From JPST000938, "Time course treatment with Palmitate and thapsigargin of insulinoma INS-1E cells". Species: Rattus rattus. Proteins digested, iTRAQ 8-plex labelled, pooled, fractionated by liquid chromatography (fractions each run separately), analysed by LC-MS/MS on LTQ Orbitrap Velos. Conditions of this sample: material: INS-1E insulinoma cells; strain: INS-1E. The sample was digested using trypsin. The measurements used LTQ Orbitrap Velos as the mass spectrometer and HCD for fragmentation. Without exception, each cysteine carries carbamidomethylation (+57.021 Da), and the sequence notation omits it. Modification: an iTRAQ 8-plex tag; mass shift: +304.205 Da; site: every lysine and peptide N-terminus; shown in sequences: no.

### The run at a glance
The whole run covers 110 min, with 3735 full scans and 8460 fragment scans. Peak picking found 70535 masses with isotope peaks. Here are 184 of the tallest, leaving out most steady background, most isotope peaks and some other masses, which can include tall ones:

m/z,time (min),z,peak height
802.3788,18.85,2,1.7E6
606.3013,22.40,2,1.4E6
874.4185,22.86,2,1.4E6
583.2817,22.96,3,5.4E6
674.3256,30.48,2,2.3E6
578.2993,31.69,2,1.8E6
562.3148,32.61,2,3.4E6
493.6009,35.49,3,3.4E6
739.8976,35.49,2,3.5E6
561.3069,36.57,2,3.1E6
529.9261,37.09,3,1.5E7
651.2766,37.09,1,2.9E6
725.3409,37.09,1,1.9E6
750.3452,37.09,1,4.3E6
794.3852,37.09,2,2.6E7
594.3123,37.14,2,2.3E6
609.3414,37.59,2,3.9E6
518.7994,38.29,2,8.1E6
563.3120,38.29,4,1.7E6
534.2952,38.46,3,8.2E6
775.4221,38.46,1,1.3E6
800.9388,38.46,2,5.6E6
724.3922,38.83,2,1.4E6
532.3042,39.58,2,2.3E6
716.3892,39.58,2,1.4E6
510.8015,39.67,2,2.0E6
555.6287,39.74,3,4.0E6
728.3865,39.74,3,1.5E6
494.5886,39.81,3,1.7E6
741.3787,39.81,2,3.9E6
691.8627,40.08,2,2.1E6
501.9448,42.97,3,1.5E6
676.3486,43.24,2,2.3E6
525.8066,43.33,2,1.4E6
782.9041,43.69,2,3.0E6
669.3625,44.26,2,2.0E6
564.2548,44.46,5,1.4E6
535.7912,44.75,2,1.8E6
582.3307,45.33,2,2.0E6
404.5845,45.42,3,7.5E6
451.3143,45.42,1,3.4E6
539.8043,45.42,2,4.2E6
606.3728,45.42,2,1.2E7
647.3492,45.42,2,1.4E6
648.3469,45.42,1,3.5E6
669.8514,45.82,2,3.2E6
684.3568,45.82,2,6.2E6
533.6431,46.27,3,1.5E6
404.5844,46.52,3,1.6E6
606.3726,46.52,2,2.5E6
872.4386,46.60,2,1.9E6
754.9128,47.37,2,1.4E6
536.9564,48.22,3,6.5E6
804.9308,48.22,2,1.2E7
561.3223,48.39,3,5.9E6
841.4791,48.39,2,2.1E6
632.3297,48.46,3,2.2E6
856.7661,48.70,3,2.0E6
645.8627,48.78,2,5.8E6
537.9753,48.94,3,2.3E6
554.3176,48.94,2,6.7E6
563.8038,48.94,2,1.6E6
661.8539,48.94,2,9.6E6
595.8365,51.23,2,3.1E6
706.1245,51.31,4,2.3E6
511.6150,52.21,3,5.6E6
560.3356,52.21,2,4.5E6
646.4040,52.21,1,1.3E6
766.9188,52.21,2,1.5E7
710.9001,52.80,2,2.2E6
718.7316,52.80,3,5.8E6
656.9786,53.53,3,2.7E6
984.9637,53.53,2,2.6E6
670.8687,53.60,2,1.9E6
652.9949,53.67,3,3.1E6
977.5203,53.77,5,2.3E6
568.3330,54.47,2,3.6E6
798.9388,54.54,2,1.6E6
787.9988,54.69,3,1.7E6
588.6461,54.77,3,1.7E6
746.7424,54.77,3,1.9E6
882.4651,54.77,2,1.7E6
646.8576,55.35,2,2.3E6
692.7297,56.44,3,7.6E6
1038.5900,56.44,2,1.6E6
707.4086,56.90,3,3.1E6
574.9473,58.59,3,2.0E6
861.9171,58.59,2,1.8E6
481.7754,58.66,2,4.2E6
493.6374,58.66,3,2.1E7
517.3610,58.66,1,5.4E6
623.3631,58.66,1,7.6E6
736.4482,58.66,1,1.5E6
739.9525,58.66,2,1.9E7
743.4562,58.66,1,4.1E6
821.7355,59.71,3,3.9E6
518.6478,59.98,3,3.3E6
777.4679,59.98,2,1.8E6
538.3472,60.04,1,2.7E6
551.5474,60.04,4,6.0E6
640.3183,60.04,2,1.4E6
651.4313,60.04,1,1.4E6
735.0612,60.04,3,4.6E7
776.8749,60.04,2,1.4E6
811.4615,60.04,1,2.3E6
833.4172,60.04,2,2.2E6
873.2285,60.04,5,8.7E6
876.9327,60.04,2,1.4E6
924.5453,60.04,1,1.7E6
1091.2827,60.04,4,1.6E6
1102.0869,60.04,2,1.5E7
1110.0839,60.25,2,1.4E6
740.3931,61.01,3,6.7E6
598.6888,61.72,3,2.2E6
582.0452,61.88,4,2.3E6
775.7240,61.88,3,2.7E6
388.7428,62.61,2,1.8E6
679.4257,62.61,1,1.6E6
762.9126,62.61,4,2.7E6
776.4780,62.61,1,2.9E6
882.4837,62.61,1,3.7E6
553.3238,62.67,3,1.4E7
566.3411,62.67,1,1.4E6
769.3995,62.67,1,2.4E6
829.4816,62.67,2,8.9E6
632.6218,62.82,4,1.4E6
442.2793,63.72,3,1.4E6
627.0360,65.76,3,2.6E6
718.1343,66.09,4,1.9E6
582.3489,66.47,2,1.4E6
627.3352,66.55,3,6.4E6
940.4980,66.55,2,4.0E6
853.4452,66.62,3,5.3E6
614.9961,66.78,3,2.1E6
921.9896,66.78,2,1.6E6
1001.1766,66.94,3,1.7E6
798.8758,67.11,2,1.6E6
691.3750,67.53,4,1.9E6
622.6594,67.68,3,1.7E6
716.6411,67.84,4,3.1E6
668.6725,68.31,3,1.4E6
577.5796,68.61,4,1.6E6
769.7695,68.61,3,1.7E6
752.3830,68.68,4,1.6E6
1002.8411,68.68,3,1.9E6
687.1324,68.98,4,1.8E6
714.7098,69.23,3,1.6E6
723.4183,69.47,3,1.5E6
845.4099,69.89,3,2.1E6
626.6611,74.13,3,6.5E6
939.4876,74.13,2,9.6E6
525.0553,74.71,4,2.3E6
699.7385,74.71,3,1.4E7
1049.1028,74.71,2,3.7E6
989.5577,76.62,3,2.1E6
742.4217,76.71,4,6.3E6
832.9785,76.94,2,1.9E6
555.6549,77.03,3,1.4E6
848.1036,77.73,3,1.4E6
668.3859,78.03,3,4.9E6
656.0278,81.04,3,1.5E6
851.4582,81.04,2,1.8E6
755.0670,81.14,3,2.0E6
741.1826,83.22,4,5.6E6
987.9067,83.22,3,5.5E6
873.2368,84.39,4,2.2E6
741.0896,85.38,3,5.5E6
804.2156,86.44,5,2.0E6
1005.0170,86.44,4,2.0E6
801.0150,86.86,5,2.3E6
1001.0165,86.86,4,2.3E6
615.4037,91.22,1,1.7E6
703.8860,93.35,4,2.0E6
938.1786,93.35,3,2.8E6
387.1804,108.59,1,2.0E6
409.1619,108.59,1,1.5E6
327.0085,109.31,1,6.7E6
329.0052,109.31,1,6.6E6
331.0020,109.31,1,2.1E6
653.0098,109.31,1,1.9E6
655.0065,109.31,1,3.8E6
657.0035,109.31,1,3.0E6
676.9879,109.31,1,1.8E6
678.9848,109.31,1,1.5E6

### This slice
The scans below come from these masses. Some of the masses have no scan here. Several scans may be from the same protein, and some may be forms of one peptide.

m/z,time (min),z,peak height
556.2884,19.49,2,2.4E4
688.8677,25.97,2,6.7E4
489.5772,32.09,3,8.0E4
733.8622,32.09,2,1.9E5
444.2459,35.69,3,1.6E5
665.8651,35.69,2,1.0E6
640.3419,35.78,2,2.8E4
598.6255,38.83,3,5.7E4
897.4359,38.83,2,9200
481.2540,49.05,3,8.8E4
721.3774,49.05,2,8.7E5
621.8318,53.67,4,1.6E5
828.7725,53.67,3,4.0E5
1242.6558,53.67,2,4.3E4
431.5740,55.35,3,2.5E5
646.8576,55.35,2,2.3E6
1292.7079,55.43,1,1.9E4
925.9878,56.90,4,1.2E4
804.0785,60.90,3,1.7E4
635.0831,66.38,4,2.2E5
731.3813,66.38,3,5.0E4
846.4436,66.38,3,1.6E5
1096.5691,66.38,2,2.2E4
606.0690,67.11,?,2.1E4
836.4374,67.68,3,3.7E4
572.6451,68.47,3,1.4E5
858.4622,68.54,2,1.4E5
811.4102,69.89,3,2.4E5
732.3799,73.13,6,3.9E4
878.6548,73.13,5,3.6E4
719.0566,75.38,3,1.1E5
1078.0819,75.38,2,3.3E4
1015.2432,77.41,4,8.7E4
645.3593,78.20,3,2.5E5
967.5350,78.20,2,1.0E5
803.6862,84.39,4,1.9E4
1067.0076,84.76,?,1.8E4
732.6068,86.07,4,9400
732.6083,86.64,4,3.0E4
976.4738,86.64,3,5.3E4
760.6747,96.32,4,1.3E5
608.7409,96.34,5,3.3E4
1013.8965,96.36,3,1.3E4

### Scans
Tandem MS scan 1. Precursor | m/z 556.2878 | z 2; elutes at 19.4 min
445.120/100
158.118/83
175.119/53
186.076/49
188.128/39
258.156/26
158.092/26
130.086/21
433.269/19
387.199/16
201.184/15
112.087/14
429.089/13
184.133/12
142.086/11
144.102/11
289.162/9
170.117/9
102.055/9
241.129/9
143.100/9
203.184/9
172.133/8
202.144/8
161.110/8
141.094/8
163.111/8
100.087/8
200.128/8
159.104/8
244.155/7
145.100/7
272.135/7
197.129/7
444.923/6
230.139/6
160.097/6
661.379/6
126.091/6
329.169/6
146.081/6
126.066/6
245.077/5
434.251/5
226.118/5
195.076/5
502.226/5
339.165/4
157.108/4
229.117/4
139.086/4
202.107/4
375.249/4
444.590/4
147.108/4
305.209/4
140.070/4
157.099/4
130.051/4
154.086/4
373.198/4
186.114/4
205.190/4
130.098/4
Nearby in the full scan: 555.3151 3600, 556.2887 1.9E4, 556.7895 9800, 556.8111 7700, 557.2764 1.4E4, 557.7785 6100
Matched peaks: no assignments
Potential peptides: not identified

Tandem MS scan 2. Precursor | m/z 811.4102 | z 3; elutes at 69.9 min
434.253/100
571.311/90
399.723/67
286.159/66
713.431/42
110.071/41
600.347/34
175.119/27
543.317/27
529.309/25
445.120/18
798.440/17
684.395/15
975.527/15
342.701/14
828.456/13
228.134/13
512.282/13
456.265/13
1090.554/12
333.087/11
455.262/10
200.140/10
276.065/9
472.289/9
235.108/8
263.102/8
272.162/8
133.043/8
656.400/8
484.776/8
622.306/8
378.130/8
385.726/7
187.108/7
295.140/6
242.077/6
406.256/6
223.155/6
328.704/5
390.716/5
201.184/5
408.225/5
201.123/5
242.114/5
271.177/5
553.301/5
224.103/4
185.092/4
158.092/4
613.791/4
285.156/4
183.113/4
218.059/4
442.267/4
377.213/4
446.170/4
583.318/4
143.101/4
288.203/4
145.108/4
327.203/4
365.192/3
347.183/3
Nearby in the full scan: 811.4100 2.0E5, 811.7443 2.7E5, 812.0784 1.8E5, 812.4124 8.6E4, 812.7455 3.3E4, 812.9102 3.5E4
Matched peaks: imm H (110.071), imm C(cam) (133.043), y1-NH3 (158.092), y1 (175.119), int SI-H2O (183.113), int PS (185.092), int SI (201.123), int GC (218.059), int GPS-H2O (224.103), y4-NH3^2+ (228.134), int DF-CO (235.108), int GPS (242.114), int DF (263.102), y2-NH3 (271.177), int CD (276.065), int NLG (285.156), b2^2+ (286.159), y2 (288.203), int GCD (333.087), b3^2+ (342.701), int HIN (365.192), int DFD (378.130), b4-H2O^2+ (390.716), b4^2+ (399.723), a1 (406.256), b1 (434.253), int LGCD (446.170), y4-NH3 (455.262), b5^2+ (456.265), y4 (472.289), b6^2+ (484.776), y5-NH3 (512.282), y5 (529.309), a2 (543.317), b2-H2O (553.301), b2 (571.311), y6-NH3 (583.318), y6 (600.347), b8-NH3^2+ (613.791), b8^2+ (622.306), a3 (656.400), b3 (684.395), y7 (713.431), b4 (798.440), y8 (828.456), y9 (975.527), y10 (1090.554)
Potential peptides: {"EHINLGCDVDFDIAGPSIR": "secure, 99%"}
Protein: Non-selective voltage-gated ion channel VDAC1 (Vdac1, Q9Z2L0, Rattus norvegicus)

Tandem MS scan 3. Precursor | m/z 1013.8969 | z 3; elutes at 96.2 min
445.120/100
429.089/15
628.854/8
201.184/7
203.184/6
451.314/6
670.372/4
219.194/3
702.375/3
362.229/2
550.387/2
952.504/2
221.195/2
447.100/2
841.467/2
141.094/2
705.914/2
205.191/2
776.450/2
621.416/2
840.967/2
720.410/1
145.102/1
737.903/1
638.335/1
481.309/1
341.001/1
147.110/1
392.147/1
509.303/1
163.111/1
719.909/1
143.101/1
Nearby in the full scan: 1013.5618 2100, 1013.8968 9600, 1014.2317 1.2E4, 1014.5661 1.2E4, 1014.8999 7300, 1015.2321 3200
Matched peaks: b1 (362.229), y1 (451.314), a2 (481.309), b2 (509.303), y2 (550.387), y3 (621.416), b6^2+ (628.854), b3 (638.335), b7^2+ (702.375)
Potential peptides: {"GFEKADM(ox)VIEAVFEDLAVK": "probable, 90%"}
Protein: Trifunctional enzyme subunit alpha, mitochondrial (Hadha, Q64428, Rattus norvegicus)

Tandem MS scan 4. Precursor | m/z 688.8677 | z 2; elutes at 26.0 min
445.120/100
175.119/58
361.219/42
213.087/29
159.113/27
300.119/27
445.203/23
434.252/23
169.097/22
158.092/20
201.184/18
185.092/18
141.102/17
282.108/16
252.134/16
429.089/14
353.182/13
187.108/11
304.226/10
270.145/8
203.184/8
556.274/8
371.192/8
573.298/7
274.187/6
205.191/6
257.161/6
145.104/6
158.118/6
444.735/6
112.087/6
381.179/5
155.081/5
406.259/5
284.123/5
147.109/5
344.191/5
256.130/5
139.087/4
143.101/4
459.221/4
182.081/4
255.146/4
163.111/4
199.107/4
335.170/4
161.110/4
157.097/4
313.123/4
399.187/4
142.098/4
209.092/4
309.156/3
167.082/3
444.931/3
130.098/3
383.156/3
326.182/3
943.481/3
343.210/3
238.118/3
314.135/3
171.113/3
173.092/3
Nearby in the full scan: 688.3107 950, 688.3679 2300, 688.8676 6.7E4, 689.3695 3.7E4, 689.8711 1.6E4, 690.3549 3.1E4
Matched peaks: imm R-NH3 (112.087), y1-NH3 (158.092), y1 (175.119), int PAT-H2O (252.134), y2-NH3 (257.161), int PAT (270.145), y2 (274.187), int PDS-H2O (282.108), int PDS (300.119), int TPD (314.135), y3-H2O (343.210), y3-NH3 (344.191), y3 (361.219), int PATT (371.192), int PDSV (399.187), a1 (406.259), b1 (434.252), y4-NH3 (459.221), y5-NH3 (556.274), y5 (573.298), y9 (943.481)
Potential peptides: {"EPATTPDSVR": "secure, 99%"}
Protein: TAF6-like RNA polymerase II p300/CBP-associated factor-associated factor 65 kDa subunit 6L (Taf6l, A0A9K3Y8B8, Rattus norvegicus)

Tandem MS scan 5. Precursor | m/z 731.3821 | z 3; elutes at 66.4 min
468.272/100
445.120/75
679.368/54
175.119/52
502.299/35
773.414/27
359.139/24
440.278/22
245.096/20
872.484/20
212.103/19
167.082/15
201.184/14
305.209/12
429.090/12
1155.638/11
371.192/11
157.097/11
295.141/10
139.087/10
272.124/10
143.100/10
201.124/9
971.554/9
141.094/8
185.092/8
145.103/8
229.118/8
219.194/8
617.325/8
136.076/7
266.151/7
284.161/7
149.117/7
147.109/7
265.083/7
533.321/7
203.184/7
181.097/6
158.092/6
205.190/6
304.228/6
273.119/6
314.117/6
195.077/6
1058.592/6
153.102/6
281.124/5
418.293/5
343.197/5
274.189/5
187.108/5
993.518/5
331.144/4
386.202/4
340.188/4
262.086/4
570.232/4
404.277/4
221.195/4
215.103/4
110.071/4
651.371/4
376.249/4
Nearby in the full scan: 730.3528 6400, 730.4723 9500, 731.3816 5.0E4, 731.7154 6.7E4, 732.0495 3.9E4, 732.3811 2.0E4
Matched peaks: imm Y (136.076), int VG (157.097), y1-NH3 (158.092), int PS-H2O (167.082), y1 (175.119), int PS (185.092), int SV (187.108), int LD-CO (201.124), int PN (212.103), int VD (215.103), int LD (229.118), int PM(ox) (245.096), int M(ox)N (262.086), int PSV-H2O (266.151), int GVD (272.124), y2-NH3 (273.119), int PSV (284.161), tag ion (305.209), int SVVG (343.197), int NPM(ox) (359.139), int VGVD (371.192), y3-NH3 (386.202), a1 (440.278), b1 (468.272), y4 (502.299), int PNPM(ox)N (570.232), y5 (617.325), a3 (651.371), b3 (679.368), y7 (773.414), y8 (872.484), y9 (971.554), y10 (1058.592), y11 (1155.638)
Potential peptides: {"YPNPM(ox)NPSVVGVDVLDR": "secure, 99%"}
Protein: PRELI domain containing protein 3B (Prelid3b, Q6P9U4, Rattus norvegicus)

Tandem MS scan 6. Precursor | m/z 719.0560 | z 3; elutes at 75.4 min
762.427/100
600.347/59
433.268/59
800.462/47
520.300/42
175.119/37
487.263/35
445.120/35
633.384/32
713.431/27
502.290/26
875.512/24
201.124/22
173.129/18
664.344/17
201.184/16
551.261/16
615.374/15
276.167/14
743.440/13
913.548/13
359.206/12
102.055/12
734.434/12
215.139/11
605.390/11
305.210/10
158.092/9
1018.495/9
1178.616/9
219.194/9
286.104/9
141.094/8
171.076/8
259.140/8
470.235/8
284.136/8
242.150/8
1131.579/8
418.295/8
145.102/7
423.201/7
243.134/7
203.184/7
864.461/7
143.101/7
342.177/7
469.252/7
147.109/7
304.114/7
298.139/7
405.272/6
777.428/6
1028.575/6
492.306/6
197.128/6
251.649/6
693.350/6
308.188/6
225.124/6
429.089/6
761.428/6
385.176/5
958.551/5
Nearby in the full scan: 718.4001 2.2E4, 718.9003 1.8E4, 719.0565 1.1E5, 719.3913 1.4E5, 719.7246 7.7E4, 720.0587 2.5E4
Matched peaks: imm E (102.055), y1-NH3 (158.092), int SL-CO (173.129), y1 (175.119), int LT-H2O (197.128), int SL (201.124), int LT (215.139), int LE-H2O (225.124), int LQ (242.150), int LE (243.134), y2-NH3 (259.140), y2 (276.167), int TSD-H2O (286.104), int TSD (304.114), tag ion (305.210), y3-CH4SO (359.206), a1 (405.272), y3 (423.201), b1 (433.268), y4-CH4SO (487.263), a2 (492.306), b2-H2O (502.290), b2 (520.300), y4 (551.261), y5-CH4SO (600.347), a3 (605.390), b3-H2O (615.374), b3 (633.384), y5 (664.344), y6-CH4SO (713.431), a4 (734.434), b4 (762.427), y6 (777.428), y7-CH4SO (800.462), y7 (864.461), b5 (875.512), y8-CH4SO (913.548), b6-H2O (958.551), y9-CH4SO (1028.575), b8 (1178.616)
Potential peptides: {"QSLELTSDLSILQM(ox)TR": "secure, 99%"}
Protein: Sarcolemmal membrane-associated protein (Slmap, P0C219, Rattus norvegicus)

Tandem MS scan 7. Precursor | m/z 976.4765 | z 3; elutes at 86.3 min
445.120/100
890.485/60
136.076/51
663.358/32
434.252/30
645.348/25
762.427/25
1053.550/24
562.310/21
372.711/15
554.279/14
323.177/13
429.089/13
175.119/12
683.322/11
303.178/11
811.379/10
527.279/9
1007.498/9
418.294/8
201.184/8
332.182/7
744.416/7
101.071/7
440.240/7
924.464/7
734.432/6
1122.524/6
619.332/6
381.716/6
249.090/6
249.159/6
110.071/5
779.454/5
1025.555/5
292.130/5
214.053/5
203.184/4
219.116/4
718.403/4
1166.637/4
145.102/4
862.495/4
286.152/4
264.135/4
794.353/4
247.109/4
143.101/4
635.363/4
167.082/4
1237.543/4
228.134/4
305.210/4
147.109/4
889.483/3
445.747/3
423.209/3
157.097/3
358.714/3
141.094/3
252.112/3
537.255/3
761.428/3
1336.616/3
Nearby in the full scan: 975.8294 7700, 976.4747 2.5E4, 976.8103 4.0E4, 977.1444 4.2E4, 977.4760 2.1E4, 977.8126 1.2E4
Matched peaks: imm Q (101.071), imm H (110.071), imm Y (136.076), y1 (175.119), int M(ox)V-CO (219.116), int VQ (228.134), int M(ox)V (247.109), int TM(ox) (249.090), int NH (252.112), int QY-CO (264.135), y2-NH3 (286.152), int QY (292.130), y2 (303.178), tag ion (305.210), y3-NH3 (423.209), b1 (434.252), y3 (440.240), y4-NH3 (537.255), y4 (554.279), b2 (562.310), a3 (635.363), b3-H2O (645.348), b3 (663.358), y5 (683.322), a4 (734.432), b4-H2O (744.416), b4 (762.427), y6-NH3 (794.353), y6 (811.379), a5 (862.495), b5 (890.485), y7 (924.464), y8-CH4SO (1007.498), a6 (1025.555), b6 (1053.550), y9-CH4SO (1122.524), b7 (1166.637), y10-CH4SO (1237.543), y11-CH4SO (1336.616)
Potential peptides: {"EQTVQYILTM(ox)VDDM(ox)LQENHQR": "secure, 99%"}
Protein: V-type proton ATPase subunit H (Atp6v1h, A0A8I5ZWI2, Rattus norvegicus)

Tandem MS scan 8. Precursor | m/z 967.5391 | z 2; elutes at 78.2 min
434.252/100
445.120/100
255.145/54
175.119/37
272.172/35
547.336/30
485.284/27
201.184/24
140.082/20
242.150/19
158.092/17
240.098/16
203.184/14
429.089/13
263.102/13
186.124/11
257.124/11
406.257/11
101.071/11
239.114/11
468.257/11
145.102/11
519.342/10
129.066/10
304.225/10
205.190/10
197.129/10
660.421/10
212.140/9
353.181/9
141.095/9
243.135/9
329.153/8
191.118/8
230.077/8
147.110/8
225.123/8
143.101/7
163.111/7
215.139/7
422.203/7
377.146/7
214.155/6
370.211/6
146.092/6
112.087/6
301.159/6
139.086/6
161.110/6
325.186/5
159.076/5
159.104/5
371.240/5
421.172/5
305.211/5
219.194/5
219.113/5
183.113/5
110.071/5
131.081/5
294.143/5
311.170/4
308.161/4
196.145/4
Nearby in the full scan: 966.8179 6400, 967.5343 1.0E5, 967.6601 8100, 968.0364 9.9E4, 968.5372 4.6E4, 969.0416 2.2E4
Matched peaks: imm Q (101.071), imm R-NH3 (112.087), y1-NH3 (158.092), y1 (175.119), y2-NH3 (255.145), y2 (272.172), tag ion (305.211), int NVP (311.170), int LQQ (370.211), y3 (371.240), int FDN (377.146), a1 (406.257), int SAFD (421.172), b1 (434.252), y4-NH3 (468.257), y4 (485.284), a2 (519.342), b2 (547.336), b3 (660.421)
Potential peptides: {"ELLQQISAFDNVPR": "secure, 99%"}
Protein: Cell growth-regulating nucleolar protein (Lyar, Q6AYK5, Rattus norvegicus)

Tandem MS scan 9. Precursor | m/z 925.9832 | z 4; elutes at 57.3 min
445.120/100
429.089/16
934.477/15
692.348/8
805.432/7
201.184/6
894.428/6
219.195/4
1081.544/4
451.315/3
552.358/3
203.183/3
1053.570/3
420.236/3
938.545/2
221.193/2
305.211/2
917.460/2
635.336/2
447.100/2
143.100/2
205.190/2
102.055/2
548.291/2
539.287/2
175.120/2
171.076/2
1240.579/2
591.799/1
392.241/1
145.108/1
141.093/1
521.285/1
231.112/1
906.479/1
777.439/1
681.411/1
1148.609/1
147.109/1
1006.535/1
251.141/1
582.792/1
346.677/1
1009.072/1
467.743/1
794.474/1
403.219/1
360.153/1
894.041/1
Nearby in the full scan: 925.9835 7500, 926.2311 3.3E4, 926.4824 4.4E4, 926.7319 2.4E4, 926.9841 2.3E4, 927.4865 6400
Matched peaks: imm E (102.055), tag ion (305.211), b1 (392.241), y1 (451.315), b2 (521.285), y2 (552.358), b3 (635.336), y3 (681.411), b4 (692.348), a5 (777.439), b5 (805.432), a6 (906.479), b6-NH3 (917.460), b6 (934.477), y6 (938.545), b7 (1081.544)
Potential peptides: {"SENGLEFTSSGSANTETTKVNGSLETK": "probable, 90%"}
Protein: Non-selective voltage-gated ion channel VDAC1 (Vdac1, Q9Z2L0, Rattus norvegicus)

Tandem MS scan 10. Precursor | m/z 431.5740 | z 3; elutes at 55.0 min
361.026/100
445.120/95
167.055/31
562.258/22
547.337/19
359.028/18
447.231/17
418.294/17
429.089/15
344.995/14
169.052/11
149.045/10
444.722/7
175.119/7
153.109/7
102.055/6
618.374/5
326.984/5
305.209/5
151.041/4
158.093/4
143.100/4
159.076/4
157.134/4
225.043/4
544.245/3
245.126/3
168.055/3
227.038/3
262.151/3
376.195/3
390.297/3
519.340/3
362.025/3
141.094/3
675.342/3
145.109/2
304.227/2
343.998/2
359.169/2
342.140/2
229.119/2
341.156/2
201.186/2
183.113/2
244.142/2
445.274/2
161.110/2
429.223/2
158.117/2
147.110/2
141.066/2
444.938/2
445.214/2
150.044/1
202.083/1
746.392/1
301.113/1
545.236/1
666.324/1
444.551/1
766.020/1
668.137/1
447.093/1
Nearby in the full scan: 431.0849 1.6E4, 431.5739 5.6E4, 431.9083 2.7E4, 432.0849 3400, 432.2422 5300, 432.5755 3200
Matched peaks: imm E (102.055), y1-NH3 (158.093), y1 (175.119), y2-H2O (244.142), y2-NH3 (245.126), y2 (262.151), int DAN (301.113), tag ion (305.209), y3-NH3 (359.169), y3 (376.195), a1 (390.297), b1 (418.294), y4-H2O (429.223), y4 (447.231), a2 (519.340), y5-H2O (544.245), y5-NH3 (545.236), b2 (547.337), y5 (562.258), b3 (618.374), y6 (675.342)
Potential peptides: {"LEALDANSR": "secure, 99%"}
Protein: Clathrin light chain A (Clta, P08081, Rattus norvegicus)

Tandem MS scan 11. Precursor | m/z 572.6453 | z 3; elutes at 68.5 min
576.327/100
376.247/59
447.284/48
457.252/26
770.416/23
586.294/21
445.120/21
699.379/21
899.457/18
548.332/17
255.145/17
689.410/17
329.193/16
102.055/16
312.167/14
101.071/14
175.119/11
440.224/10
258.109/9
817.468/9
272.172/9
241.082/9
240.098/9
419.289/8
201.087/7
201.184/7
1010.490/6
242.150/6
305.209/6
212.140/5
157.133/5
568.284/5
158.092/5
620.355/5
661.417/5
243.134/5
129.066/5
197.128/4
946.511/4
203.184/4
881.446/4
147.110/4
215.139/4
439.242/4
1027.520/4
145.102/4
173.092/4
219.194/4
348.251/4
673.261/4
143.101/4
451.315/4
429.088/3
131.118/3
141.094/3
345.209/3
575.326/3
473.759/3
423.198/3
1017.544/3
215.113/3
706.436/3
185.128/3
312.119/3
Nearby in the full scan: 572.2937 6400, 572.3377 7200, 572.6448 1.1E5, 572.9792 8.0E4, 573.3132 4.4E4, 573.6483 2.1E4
Matched peaks: imm Q (101.071), imm E (102.055), int AL-CO (157.133), y1-NH3 (158.092), int AE-CO (173.092), y1 (175.119), int AL (185.128), int AE (201.087), int EL-CO (215.139), int QE-H2O (240.098), int LQ (242.150), int EL (243.134), y2-NH3 (255.145), int QE (258.109), y2 (272.172), tag ion (305.209), y3-NH3 (312.167), y3 (329.193), a1 (348.251), b1 (376.247), a2 (419.289), y4-H2O (439.242), y4-NH3 (440.224), b2 (447.284), y4 (457.252), a3 (548.332), y5-H2O (568.284), b3 (576.327), y5 (586.294), a4 (661.417), b4 (689.410), y6 (699.379), y7 (770.416), b5 (817.468), y8-H2O (881.446), y8 (899.457), b6 (946.511), y9-NH3 (1010.490), b7 (1017.544), y9 (1027.520)
Potential peptides: {"AAELQEALEQGPR": "secure, 99%"}
Protein: GH3 domain containing (Ghdc, D3ZX06, Rattus norvegicus)

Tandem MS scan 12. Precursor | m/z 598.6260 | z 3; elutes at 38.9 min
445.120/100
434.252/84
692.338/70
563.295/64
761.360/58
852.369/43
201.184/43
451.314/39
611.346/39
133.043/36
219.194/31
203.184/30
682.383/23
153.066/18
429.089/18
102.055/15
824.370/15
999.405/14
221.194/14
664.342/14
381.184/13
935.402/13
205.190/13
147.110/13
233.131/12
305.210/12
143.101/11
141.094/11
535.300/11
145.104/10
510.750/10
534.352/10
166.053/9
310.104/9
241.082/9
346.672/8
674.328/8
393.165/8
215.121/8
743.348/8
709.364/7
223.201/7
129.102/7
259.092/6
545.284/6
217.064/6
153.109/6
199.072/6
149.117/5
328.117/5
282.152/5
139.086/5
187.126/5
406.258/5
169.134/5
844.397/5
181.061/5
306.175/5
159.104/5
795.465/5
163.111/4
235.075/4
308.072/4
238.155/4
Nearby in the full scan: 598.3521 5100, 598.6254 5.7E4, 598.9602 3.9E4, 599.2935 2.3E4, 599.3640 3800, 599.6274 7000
Matched peaks: imm E (102.055), imm C(cam) (133.043), tag ion (305.210), y2^2+ (306.175), a1 (406.258), b1 (434.252), y1 (451.314), a2 (535.300), b2-H2O (545.284), b2 (563.295), y2 (611.346), a3 (664.342), b3-H2O (674.328), y3 (682.383), b3 (692.338), y4 (795.465), a4 (824.370), b4 (852.369), b5-CH4SO (935.402), b5 (999.405)
Potential peptides: {"EEECM(ox)LACK": "secure, 99%"}
Protein: Kunitz-type protease inhibitor 1 (Spint1, F7ERY9, Rattus norvegicus)

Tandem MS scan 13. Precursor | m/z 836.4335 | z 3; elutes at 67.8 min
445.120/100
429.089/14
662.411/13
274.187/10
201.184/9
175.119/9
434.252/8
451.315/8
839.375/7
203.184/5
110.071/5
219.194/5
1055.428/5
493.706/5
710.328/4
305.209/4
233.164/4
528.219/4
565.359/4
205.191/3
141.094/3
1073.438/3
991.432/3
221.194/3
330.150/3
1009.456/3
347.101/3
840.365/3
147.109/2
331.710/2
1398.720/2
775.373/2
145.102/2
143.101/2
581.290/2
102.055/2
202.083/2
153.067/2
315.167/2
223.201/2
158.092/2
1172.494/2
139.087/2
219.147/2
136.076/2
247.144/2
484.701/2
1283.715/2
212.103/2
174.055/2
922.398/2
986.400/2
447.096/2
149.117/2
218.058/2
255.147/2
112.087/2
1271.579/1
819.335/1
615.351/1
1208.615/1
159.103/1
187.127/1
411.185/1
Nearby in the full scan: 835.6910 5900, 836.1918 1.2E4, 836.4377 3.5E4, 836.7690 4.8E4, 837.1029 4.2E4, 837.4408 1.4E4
Matched peaks: imm E (102.055), tag ion (305.209), y3^2+ (331.710), b1 (434.252), y1 (451.315), y2 (565.359), b2 (581.290), y3 (662.411), b3 (710.328), b4-CH4SO (775.373), b4 (839.375), b4 isotope (840.365), b5-CH4SO (922.398), b5 (986.400), b6-H2O (1055.428), b6 (1073.438), b7 (1172.494), b8 (1271.579)
Potential peptides: {"EM(ox)EEM(ox)SVVFISNLPNK": "secure, 99%"}
Protein: Zinc finger protein 638 (Zfp638, A0ABK0LYF2, Rattus norvegicus)

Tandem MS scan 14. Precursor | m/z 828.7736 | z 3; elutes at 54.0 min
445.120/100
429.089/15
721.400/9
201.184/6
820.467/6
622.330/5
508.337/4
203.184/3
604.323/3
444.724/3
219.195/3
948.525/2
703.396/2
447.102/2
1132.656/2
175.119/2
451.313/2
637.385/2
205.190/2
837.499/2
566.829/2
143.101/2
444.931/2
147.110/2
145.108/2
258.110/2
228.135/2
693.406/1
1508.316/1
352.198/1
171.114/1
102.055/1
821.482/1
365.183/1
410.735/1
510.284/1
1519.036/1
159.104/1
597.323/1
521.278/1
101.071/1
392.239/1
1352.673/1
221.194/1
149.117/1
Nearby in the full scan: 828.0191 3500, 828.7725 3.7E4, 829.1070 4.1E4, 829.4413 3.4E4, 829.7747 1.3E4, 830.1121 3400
Matched peaks: imm Q (101.071), imm E (102.055), int AEG (258.110), b1 (392.239), y5-NH3^2+ (410.735), y1 (451.313), y2 (508.337), b2 (521.278), y8^2+ (566.829), b3-H2O (604.323), b3 (622.330), y3 (637.385), a4 (693.406), b4-H2O (703.396), b4 (721.400), b5 (820.467), b5 isotope (821.482), y5 (837.499), b6 (948.525), y8 (1132.656), b10 (1352.673)
Potential peptides: {"SETVVQAEGM(ox)PPTSLEGK": "secure, 99%"}
Protein: Crystallin beta-gamma domain containing 3 (Crybg3, M0RDY6, Rattus norvegicus)

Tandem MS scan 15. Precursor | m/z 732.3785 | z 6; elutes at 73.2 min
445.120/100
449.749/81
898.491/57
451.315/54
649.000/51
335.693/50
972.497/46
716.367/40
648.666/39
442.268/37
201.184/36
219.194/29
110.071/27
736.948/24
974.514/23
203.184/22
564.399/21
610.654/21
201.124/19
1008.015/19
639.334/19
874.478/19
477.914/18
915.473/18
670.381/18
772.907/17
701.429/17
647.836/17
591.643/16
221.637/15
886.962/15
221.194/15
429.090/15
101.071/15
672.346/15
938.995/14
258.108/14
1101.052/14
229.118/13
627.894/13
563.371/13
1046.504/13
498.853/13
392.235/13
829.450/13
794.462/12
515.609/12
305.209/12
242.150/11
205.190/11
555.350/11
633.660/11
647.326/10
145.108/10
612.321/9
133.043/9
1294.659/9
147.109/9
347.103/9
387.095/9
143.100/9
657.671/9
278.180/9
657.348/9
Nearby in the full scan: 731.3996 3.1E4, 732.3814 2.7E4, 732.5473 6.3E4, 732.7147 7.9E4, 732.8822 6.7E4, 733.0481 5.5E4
Matched peaks: imm Q (101.071), imm H (110.071), imm C(cam) (133.043), int ID-CO (201.124), b1^2+ (221.637), int ID (229.118), int LQ (242.150), int AAD (258.108), b2^2+ (278.180), tag ion (305.209), b3^2+ (335.693), int CDA (347.103), b4^2+ (392.235), b1 (442.268), b5^2+ (449.749), y1 (451.315), b10^3+ (477.914), y3^2+ (498.853), b11^3+ (515.609), b2 (555.350), y4^2+ (563.371), y2 (564.399), b13^3+ (591.643), b14^3+ (610.654), b8^2+ (612.321), y5^2+ (627.894), int PNNAHI (647.326), b9^2+ (647.836), b15^3+ (648.666), b15^3+ isotope (649.000), b3 (670.381), b16^3+ (672.346), y6^2+ (701.429), b10^2+ (716.367), y7^2+ (736.948), b11^2+ (772.907), y8^2+ (794.462), b12^2+ (829.450), y9^2+ (874.478), b13^2+ (886.962), b5 (898.491), b14^2+ (915.473), y10^2+ (938.995), b15^2+ (972.497), y11^2+ (974.514), b16^2+ (1008.015), b18^2+ (1101.052), b9 (1294.659)
Potential peptides: {"HIDIDPNNAHILDGNAADLQAECDAFEEKIK": "secure, 99%"}
Protein: Glucosamine-6-phosphate isomerase (Gnpda2, F7FL82, Rattus norvegicus)

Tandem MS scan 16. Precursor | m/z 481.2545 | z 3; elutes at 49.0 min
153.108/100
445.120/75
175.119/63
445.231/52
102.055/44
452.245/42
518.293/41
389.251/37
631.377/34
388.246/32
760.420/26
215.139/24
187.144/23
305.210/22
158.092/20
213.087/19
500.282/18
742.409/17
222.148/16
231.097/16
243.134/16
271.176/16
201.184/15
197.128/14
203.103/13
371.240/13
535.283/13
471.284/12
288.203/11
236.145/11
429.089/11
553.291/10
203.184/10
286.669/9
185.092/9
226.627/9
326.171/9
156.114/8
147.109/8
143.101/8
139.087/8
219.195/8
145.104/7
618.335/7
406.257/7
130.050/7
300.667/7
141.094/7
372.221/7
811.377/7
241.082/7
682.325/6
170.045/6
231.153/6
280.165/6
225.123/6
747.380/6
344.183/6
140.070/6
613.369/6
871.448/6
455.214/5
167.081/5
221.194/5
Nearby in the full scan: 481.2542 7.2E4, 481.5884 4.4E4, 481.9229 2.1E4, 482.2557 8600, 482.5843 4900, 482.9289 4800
Matched peaks: imm E (102.055), y1-NH3 (158.092), y1 (175.119), int TL-CO (187.144), int TL-H2O (197.128), int TE-CO (203.103), int TE-H2O (213.087), int TL (215.139), int EL-H2O (225.123), int TE (231.097), int EL (243.134), y2-NH3 (271.176), y2 (288.203), tag ion (305.210), int LET-H2O (326.171), int LET (344.183), y3-H2O (371.240), y3-NH3 (372.221), y3 (389.251), y7^2+ (445.231), b1 (452.245), y4-H2O (500.282), y4 (518.293), b2-H2O (535.283), b2 (553.291), y5-H2O (613.369), b3-CH4SO (618.335), y5 (631.377), y6-H2O (742.409), b4-CH4SO (747.380), y6 (760.420), b4 (811.377), y7-H2O (871.448)
Potential peptides: {"M(ox)TEELETLR": "secure, 99%"}
Protein: Serine/threonine-protein kinase MRCK beta (Cdc42bpb, Q7TT49, Rattus norvegicus)

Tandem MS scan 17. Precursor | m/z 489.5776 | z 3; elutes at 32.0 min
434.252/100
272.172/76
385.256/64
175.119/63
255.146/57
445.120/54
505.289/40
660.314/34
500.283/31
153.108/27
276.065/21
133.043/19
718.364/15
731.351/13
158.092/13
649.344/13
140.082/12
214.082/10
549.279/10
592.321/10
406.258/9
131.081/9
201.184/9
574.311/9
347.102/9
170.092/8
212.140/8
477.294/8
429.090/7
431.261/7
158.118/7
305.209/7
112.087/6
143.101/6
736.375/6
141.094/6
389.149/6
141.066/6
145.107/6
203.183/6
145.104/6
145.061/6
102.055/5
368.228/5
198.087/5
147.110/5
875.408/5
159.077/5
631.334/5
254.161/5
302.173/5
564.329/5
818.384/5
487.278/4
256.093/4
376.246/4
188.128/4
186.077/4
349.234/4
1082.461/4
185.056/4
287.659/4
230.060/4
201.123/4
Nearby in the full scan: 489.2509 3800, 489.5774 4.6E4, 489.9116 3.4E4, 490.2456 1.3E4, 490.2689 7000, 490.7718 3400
Matched peaks: imm E (102.055), imm R-NH3 (112.087), int AS-CO (131.081), imm C(cam) (133.043), int AS-H2O (141.066), int SG (145.061), y1-NH3 (158.092), int AS (159.077), y1 (175.119), y2-H2O (254.161), y2-NH3 (255.146), y2 (272.172), int CD (276.065), tag ion (305.209), int ACD (347.102), y3-NH3 (368.228), y3 (385.256), int CDL (389.149), a1 (406.258), b1 (434.252), a2 (477.294), b2-H2O (487.278), y4 (500.283), b2 (505.289), a3 (564.329), b3-H2O (574.311), b3 (592.321), b4-H2O (631.334), b4 (649.344), y5 (660.314), b5-H2O (718.364), y6 (731.351), b5 (736.375), y7 (818.384), y8 (875.408), b8 (1082.461)
Potential peptides: {"EASGSACDLPR": "secure, 99%"}
Protein: RCG60860 (Ado, A6JKV8, Rattus norvegicus)

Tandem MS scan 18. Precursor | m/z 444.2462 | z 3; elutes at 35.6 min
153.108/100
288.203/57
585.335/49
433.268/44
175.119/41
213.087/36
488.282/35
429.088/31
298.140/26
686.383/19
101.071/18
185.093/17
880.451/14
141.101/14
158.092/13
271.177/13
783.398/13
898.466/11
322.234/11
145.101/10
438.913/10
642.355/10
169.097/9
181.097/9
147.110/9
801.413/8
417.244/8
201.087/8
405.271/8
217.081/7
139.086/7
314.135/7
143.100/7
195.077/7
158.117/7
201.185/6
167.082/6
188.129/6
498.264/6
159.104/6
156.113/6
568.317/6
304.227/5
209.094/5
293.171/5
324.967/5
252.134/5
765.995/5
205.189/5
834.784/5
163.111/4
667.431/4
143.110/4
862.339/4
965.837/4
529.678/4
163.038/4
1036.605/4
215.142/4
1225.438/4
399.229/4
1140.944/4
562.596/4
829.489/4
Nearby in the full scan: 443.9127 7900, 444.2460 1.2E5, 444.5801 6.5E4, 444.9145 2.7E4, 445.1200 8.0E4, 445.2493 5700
Matched peaks: imm Q (101.071), int PA-CO (141.101), y1-NH3 (158.092), int PA (169.097), y1 (175.119), int PD-CO (185.093), int AE (201.087), int PD (213.087), int DT (217.081), y2-NH3 (271.177), y2 (288.203), y5^2+ (293.171), int PAE (298.140), int PDT (314.135), y3-H2O (399.229), a1 (405.271), y3 (417.244), b1 (433.268), y4 (488.282), y5 (585.335), y6 (686.383), y7-H2O (783.398), y7 (801.413), y8-H2O (880.451), y8 (898.466)
Potential peptides: {"QPDTPAELR": "secure, 99%"}
Protein: Maleylacetoacetate isomerase (Gstz1, P57113, Rattus norvegicus)

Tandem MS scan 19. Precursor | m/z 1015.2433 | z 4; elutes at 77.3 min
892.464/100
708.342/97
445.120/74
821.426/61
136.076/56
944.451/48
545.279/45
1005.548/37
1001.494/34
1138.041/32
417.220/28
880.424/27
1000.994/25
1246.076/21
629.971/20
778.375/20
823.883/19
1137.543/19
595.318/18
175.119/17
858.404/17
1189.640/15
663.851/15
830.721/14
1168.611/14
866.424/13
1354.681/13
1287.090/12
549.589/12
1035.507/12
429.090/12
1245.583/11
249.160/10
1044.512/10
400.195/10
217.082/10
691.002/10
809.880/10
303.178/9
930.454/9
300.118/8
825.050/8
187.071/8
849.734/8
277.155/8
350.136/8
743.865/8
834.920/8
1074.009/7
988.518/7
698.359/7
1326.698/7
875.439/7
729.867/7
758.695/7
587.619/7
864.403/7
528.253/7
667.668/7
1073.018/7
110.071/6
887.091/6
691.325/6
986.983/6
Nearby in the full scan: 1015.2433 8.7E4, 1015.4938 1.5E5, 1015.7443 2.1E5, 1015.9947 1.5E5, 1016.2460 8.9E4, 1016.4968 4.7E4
Matched peaks: imm H (110.071), imm Y (136.076), y1 (175.119), int GE (187.071), int TD (217.082), int YI-CO (249.160), int YI (277.155), y2 (303.178), int GEY (350.136), y3-NH3 (400.195), y3 (417.220), y4-NH3 (528.253), y4 (545.279), b10^3+ (549.589), b7^2+ (595.318), b12^3+ (629.971), b8^2+ (663.851), b13^3+ (667.668), y5 (708.342), b9^2+ (743.865), b16^3+ (758.695), y6 (821.426), b10^2+ (823.883), b18^3+ (830.721), b19^3+ (864.403), y7-NH3 (875.439), b11^2+ (880.424), y7 (892.464), b12^2+ (944.451), y8-NH3 (988.518), b13^2+ (1000.994), b13^2+ isotope (1001.494), y8 (1005.548), b14-H2O^2+ (1035.507), b14^2+ (1044.512), b15^2+ (1073.018), b16^2+ (1137.543), b16^2+ isotope (1138.041), y9 (1168.611), b7 (1189.640), b18^2+ (1245.583), b18^2+ isotope (1246.076), b19-H2O^2+ (1287.090), b8 (1326.698), y11 (1354.681)
Potential peptides: {"ERVEELEHCCIQLSGETDTIGEYIALYQNQR": "secure, 99%"}
Protein: Golgin subfamily A member 2 (Golga2, Q62839, Rattus norvegicus)

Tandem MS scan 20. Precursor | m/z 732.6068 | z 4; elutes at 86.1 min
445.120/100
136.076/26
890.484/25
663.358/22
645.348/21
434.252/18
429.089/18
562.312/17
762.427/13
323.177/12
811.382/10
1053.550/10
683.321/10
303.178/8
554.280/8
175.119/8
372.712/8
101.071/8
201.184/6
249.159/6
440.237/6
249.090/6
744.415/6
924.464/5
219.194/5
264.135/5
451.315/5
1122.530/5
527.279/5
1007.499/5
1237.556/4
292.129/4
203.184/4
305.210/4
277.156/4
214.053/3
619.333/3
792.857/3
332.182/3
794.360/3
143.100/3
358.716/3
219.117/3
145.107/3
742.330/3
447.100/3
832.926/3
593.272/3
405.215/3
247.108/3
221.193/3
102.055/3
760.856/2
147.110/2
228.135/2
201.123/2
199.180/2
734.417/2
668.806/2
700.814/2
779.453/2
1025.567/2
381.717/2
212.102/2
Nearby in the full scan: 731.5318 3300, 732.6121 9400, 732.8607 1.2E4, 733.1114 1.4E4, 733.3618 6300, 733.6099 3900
The same neutral mass as scan 7, at another charge and at about the same time. Shared peaks include that scan's b6, y1, y2, y3, y4, y5, y6 and y7.
Matched peaks: imm Q (101.071), imm E (102.055), imm Y (136.076), y1 (175.119), int TV (201.123), int M(ox)V-CO (219.117), int VQ (228.135), int M(ox)V (247.108), int TM(ox) (249.090), int YI-CO (249.159), int QY-CO (264.135), int YI (277.156), int QY (292.129), y2 (303.178), tag ion (305.210), int QYI (405.215), b1 (434.252), y3 (440.237), y4 (554.280), b2 (562.312), b3-H2O (645.348), b3 (663.358), y11-CH4SO^2+ (668.806), y5 (683.321), y11^2+ (700.814), b4-H2O (744.415), b4 (762.427), y6-NH3 (794.360), y6 (811.382), b5 (890.484), y7 (924.464), y8-CH4SO (1007.499), a6 (1025.567), b6 (1053.550), y9-CH4SO (1122.530), y10-CH4SO (1237.556)
Potential peptides: {"EQTVQYILTM(ox)VDDM(ox)LQENHQR": "secure, 99%"}
Protein: V-type proton ATPase subunit H (Atp6v1h, A0A8I5ZWI2, Rattus norvegicus)

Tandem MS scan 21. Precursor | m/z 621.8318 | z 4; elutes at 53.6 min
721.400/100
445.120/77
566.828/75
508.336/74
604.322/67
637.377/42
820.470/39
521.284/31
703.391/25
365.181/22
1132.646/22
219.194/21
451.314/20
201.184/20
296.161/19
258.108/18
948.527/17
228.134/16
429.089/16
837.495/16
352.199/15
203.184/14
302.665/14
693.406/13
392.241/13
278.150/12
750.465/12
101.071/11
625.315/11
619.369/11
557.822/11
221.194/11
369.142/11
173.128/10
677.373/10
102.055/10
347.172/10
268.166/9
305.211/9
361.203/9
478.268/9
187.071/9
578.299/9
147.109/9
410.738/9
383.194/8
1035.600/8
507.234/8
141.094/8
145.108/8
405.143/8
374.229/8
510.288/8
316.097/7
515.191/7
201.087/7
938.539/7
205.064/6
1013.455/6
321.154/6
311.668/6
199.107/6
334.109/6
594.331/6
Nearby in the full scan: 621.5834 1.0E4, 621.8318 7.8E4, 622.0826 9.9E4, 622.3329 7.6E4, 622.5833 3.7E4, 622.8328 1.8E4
The same neutral mass as scan 14, at another charge and at about the same time. The peaks in common include that scan's b5, b6, y1, y2, y3, y5, y8 and y8^2+.
Matched peaks: imm Q (101.071), imm E (102.055), int EG (187.071), int PT (199.107), int AE (201.087), int GM(ox) (205.064), int VQ (228.134), int AEG (258.108), int PPT-H2O (278.150), int PPT (296.161), tag ion (305.211), int EGM(ox)-H2O (316.097), int EGM(ox) (334.109), int PPTS (383.194), b1 (392.241), int AEGM(ox) (405.143), y5-NH3^2+ (410.738), y1 (451.314), y2 (508.336), b2 (521.284), y8-H2O^2+ (557.822), y8^2+ (566.828), a3 (594.331), b3-H2O (604.322), y3-H2O (619.369), int PPTSLE (625.315), y3 (637.377), a4 (693.406), b4-H2O (703.391), b4 (721.400), y4 (750.465), b5 (820.470), y5 (837.495), y6 (938.539), b6 (948.527), y7 (1035.600), y8 (1132.646)
Potential peptides: {"SETVVQAEGM(ox)PPTSLEGK": "secure, 99%"}
Protein: Crystallin beta-gamma domain containing 3 (Crybg3, M0RDY6, Rattus norvegicus)

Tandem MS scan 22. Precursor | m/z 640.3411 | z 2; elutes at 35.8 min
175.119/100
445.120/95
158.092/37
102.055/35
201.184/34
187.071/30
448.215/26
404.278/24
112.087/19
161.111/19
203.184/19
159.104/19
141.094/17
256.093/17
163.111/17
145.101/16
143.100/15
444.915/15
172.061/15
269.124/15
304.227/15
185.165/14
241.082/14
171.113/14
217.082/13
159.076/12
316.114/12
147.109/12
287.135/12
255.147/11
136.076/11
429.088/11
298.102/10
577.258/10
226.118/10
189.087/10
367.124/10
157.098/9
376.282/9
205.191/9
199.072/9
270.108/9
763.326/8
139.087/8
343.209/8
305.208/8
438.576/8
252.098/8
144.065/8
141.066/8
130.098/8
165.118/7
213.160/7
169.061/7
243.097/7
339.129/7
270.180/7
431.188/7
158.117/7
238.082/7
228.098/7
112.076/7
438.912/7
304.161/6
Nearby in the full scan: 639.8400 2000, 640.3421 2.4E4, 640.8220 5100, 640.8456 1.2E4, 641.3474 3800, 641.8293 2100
Matched peaks: imm E (102.055), imm R-NH3 (112.087), y1-NH3 (158.092), y1 (175.119), y2-NH3 (287.135), int GEE-H2O (298.102), y2 (304.161), tag ion (305.208), int GEE (316.114), a1 (376.282), b1 (404.278), y4-NH3 (431.188), y4 (448.215), y5 (577.258), y7 (763.326)
Potential peptides: {"VLGEEGSER": "secure, 99%"}
Protein: 17S U2 SnRNP complex component HTATSF1 (Htatsf1, A6KSQ2, Rattus norvegicus)

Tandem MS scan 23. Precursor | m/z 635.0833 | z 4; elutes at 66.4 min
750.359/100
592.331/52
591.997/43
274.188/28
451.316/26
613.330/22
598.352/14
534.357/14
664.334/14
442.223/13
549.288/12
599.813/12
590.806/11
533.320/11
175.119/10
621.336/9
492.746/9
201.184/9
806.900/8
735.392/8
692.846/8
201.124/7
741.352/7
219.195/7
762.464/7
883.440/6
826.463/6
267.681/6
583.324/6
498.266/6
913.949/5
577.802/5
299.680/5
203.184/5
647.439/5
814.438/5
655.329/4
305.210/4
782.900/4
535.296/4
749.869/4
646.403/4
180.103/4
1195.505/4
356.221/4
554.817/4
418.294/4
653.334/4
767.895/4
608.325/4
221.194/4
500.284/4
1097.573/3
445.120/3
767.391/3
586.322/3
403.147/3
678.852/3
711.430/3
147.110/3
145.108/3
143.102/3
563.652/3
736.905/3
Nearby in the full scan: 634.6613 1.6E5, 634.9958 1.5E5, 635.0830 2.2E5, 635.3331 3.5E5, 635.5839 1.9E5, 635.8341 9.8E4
Matched peaks: y2-CH4SO^2+ (267.681), y2^2+ (299.680), tag ion (305.210), y3^2+ (356.221), int TEGD (403.147), b4^2+ (442.223), y1 (451.316), b5^2+ (492.746), y2-CH4SO (534.357), b6^2+ (549.288), b7-H2O^2+ (590.806), y2 (598.352), b7^2+ (599.813), y3-CH4SO (647.439), b8-H2O^2+ (655.329), b8^2+ (664.334), b9^2+ (692.846), y3 (711.430), b10-H2O^2+ (741.352), b10^2+ (750.359), y4-CH4SO (762.464), b11^2+ (806.900), y4 (826.463), b4 (883.440), b13^2+ (913.949), b6 (1097.573)
Potential peptides: {"FRCDTLTEGDLVDLM(ox)K": "secure, 99%"}
Protein: Carbonyl reductase [NADPH] 3 (Cbr3, B2GV72, Rattus norvegicus)

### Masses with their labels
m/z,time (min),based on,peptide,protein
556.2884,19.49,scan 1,not assigned,-
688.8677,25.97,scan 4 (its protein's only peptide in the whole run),EPATTPDSVR,Taf6l (rests on one peptide)
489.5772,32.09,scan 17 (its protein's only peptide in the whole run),EASGSACDLPR,Ado (rests on one peptide)
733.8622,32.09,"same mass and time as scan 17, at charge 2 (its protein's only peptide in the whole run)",EASGSACDLPR,Ado (rests on one peptide)
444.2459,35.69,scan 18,QPDTPAELR,Gstz1
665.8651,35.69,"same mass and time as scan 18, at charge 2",QPDTPAELR,Gstz1
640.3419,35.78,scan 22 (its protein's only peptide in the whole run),VLGEEGSER,Htatsf1 (rests on one peptide)
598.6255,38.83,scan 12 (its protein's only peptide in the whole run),EEECM(ox)LACK,Spint1 (rests on one peptide)
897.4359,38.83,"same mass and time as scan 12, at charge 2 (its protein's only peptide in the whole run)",EEECM(ox)LACK,Spint1 (rests on one peptide)
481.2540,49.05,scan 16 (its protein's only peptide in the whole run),M(ox)TEELETLR,Cdc42bpb (rests on one peptide)
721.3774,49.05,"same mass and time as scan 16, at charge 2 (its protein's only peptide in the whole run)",M(ox)TEELETLR,Cdc42bpb (rests on one peptide)
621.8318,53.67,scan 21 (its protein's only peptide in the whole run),SETVVQAEGM(ox)PPTSLEGK,Crybg3 (rests on one peptide)
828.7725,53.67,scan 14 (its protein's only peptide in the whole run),SETVVQAEGM(ox)PPTSLEGK,Crybg3 (rests on one peptide)
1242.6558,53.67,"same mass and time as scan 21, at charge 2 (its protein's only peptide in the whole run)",SETVVQAEGM(ox)PPTSLEGK,Crybg3 (rests on one peptide)
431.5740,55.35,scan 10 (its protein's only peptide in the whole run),LEALDANSR,Clta (rests on one peptide)
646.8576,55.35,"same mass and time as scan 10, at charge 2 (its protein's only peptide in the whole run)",LEALDANSR,Clta (rests on one peptide)
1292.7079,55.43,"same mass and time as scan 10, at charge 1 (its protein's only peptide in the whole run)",LEALDANSR,Clta (rests on one peptide)
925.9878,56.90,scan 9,SENGLEFTSSGSANTETTKVNGSLETK,Vdac1
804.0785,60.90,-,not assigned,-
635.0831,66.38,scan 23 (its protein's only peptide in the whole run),FRCDTLTEGDLVDLM(ox)K,Cbr3 (rests on one peptide)
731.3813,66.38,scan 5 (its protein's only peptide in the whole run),YPNPM(ox)NPSVVGVDVLDR,Prelid3b (rests on one peptide)
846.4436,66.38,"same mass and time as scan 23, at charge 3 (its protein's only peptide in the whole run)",FRCDTLTEGDLVDLM(ox)K,Cbr3 (rests on one peptide)
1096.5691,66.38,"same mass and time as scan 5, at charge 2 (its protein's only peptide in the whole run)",YPNPM(ox)NPSVVGVDVLDR,Prelid3b (rests on one peptide)
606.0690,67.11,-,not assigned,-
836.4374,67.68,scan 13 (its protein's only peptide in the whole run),EM(ox)EEM(ox)SVVFISNLPNK,Zfp638 (rests on one peptide)
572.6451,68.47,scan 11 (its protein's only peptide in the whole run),AAELQEALEQGPR,Ghdc (rests on one peptide)
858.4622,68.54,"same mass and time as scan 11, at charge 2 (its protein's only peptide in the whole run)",AAELQEALEQGPR,Ghdc (rests on one peptide)
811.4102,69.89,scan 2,EHINLGCDVDFDIAGPSIR,Vdac1
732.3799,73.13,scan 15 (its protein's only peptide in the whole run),HIDIDPNNAHILDGNAADLQAECDAFEEKIK,Gnpda2 (rests on one peptide)
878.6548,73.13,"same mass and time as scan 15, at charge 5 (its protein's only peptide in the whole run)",HIDIDPNNAHILDGNAADLQAECDAFEEKIK,Gnpda2 (rests on one peptide)
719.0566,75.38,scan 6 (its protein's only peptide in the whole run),QSLELTSDLSILQM(ox)TR,Slmap (rests on one peptide)
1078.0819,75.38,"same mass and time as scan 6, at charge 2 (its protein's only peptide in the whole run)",QSLELTSDLSILQM(ox)TR,Slmap (rests on one peptide)
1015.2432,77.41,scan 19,ERVEELEHCCIQLSGETDTIGEYIALYQNQR,Golga2
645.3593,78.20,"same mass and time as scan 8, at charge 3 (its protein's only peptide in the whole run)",ELLQQISAFDNVPR,Lyar (rests on one peptide)
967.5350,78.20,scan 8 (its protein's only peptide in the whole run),ELLQQISAFDNVPR,Lyar (rests on one peptide)
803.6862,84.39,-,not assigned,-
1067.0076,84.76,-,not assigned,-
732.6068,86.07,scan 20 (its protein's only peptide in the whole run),EQTVQYILTM(ox)VDDM(ox)LQENHQR,Atp6v1h (rests on one peptide)
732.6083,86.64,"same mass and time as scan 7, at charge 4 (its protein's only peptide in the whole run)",EQTVQYILTM(ox)VDDM(ox)LQENHQR,Atp6v1h (rests on one peptide)
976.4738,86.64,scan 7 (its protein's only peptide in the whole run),EQTVQYILTM(ox)VDDM(ox)LQENHQR,Atp6v1h (rests on one peptide)
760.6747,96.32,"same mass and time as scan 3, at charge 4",GFEKADM(ox)VIEAVFEDLAVK,Hadha
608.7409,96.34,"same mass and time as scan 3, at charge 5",GFEKADM(ox)VIEAVFEDLAVK,Hadha
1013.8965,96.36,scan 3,GFEKADM(ox)VIEAVFEDLAVK,Hadha

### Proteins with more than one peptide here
- Scans 2 and 9: 2 peptides of Non-selective voltage-gated ion channel VDAC1 (Vdac1, Q9Z2L0, Rattus norvegicus). These scans cover residues 35-61 and 121-139 of its 283 residues.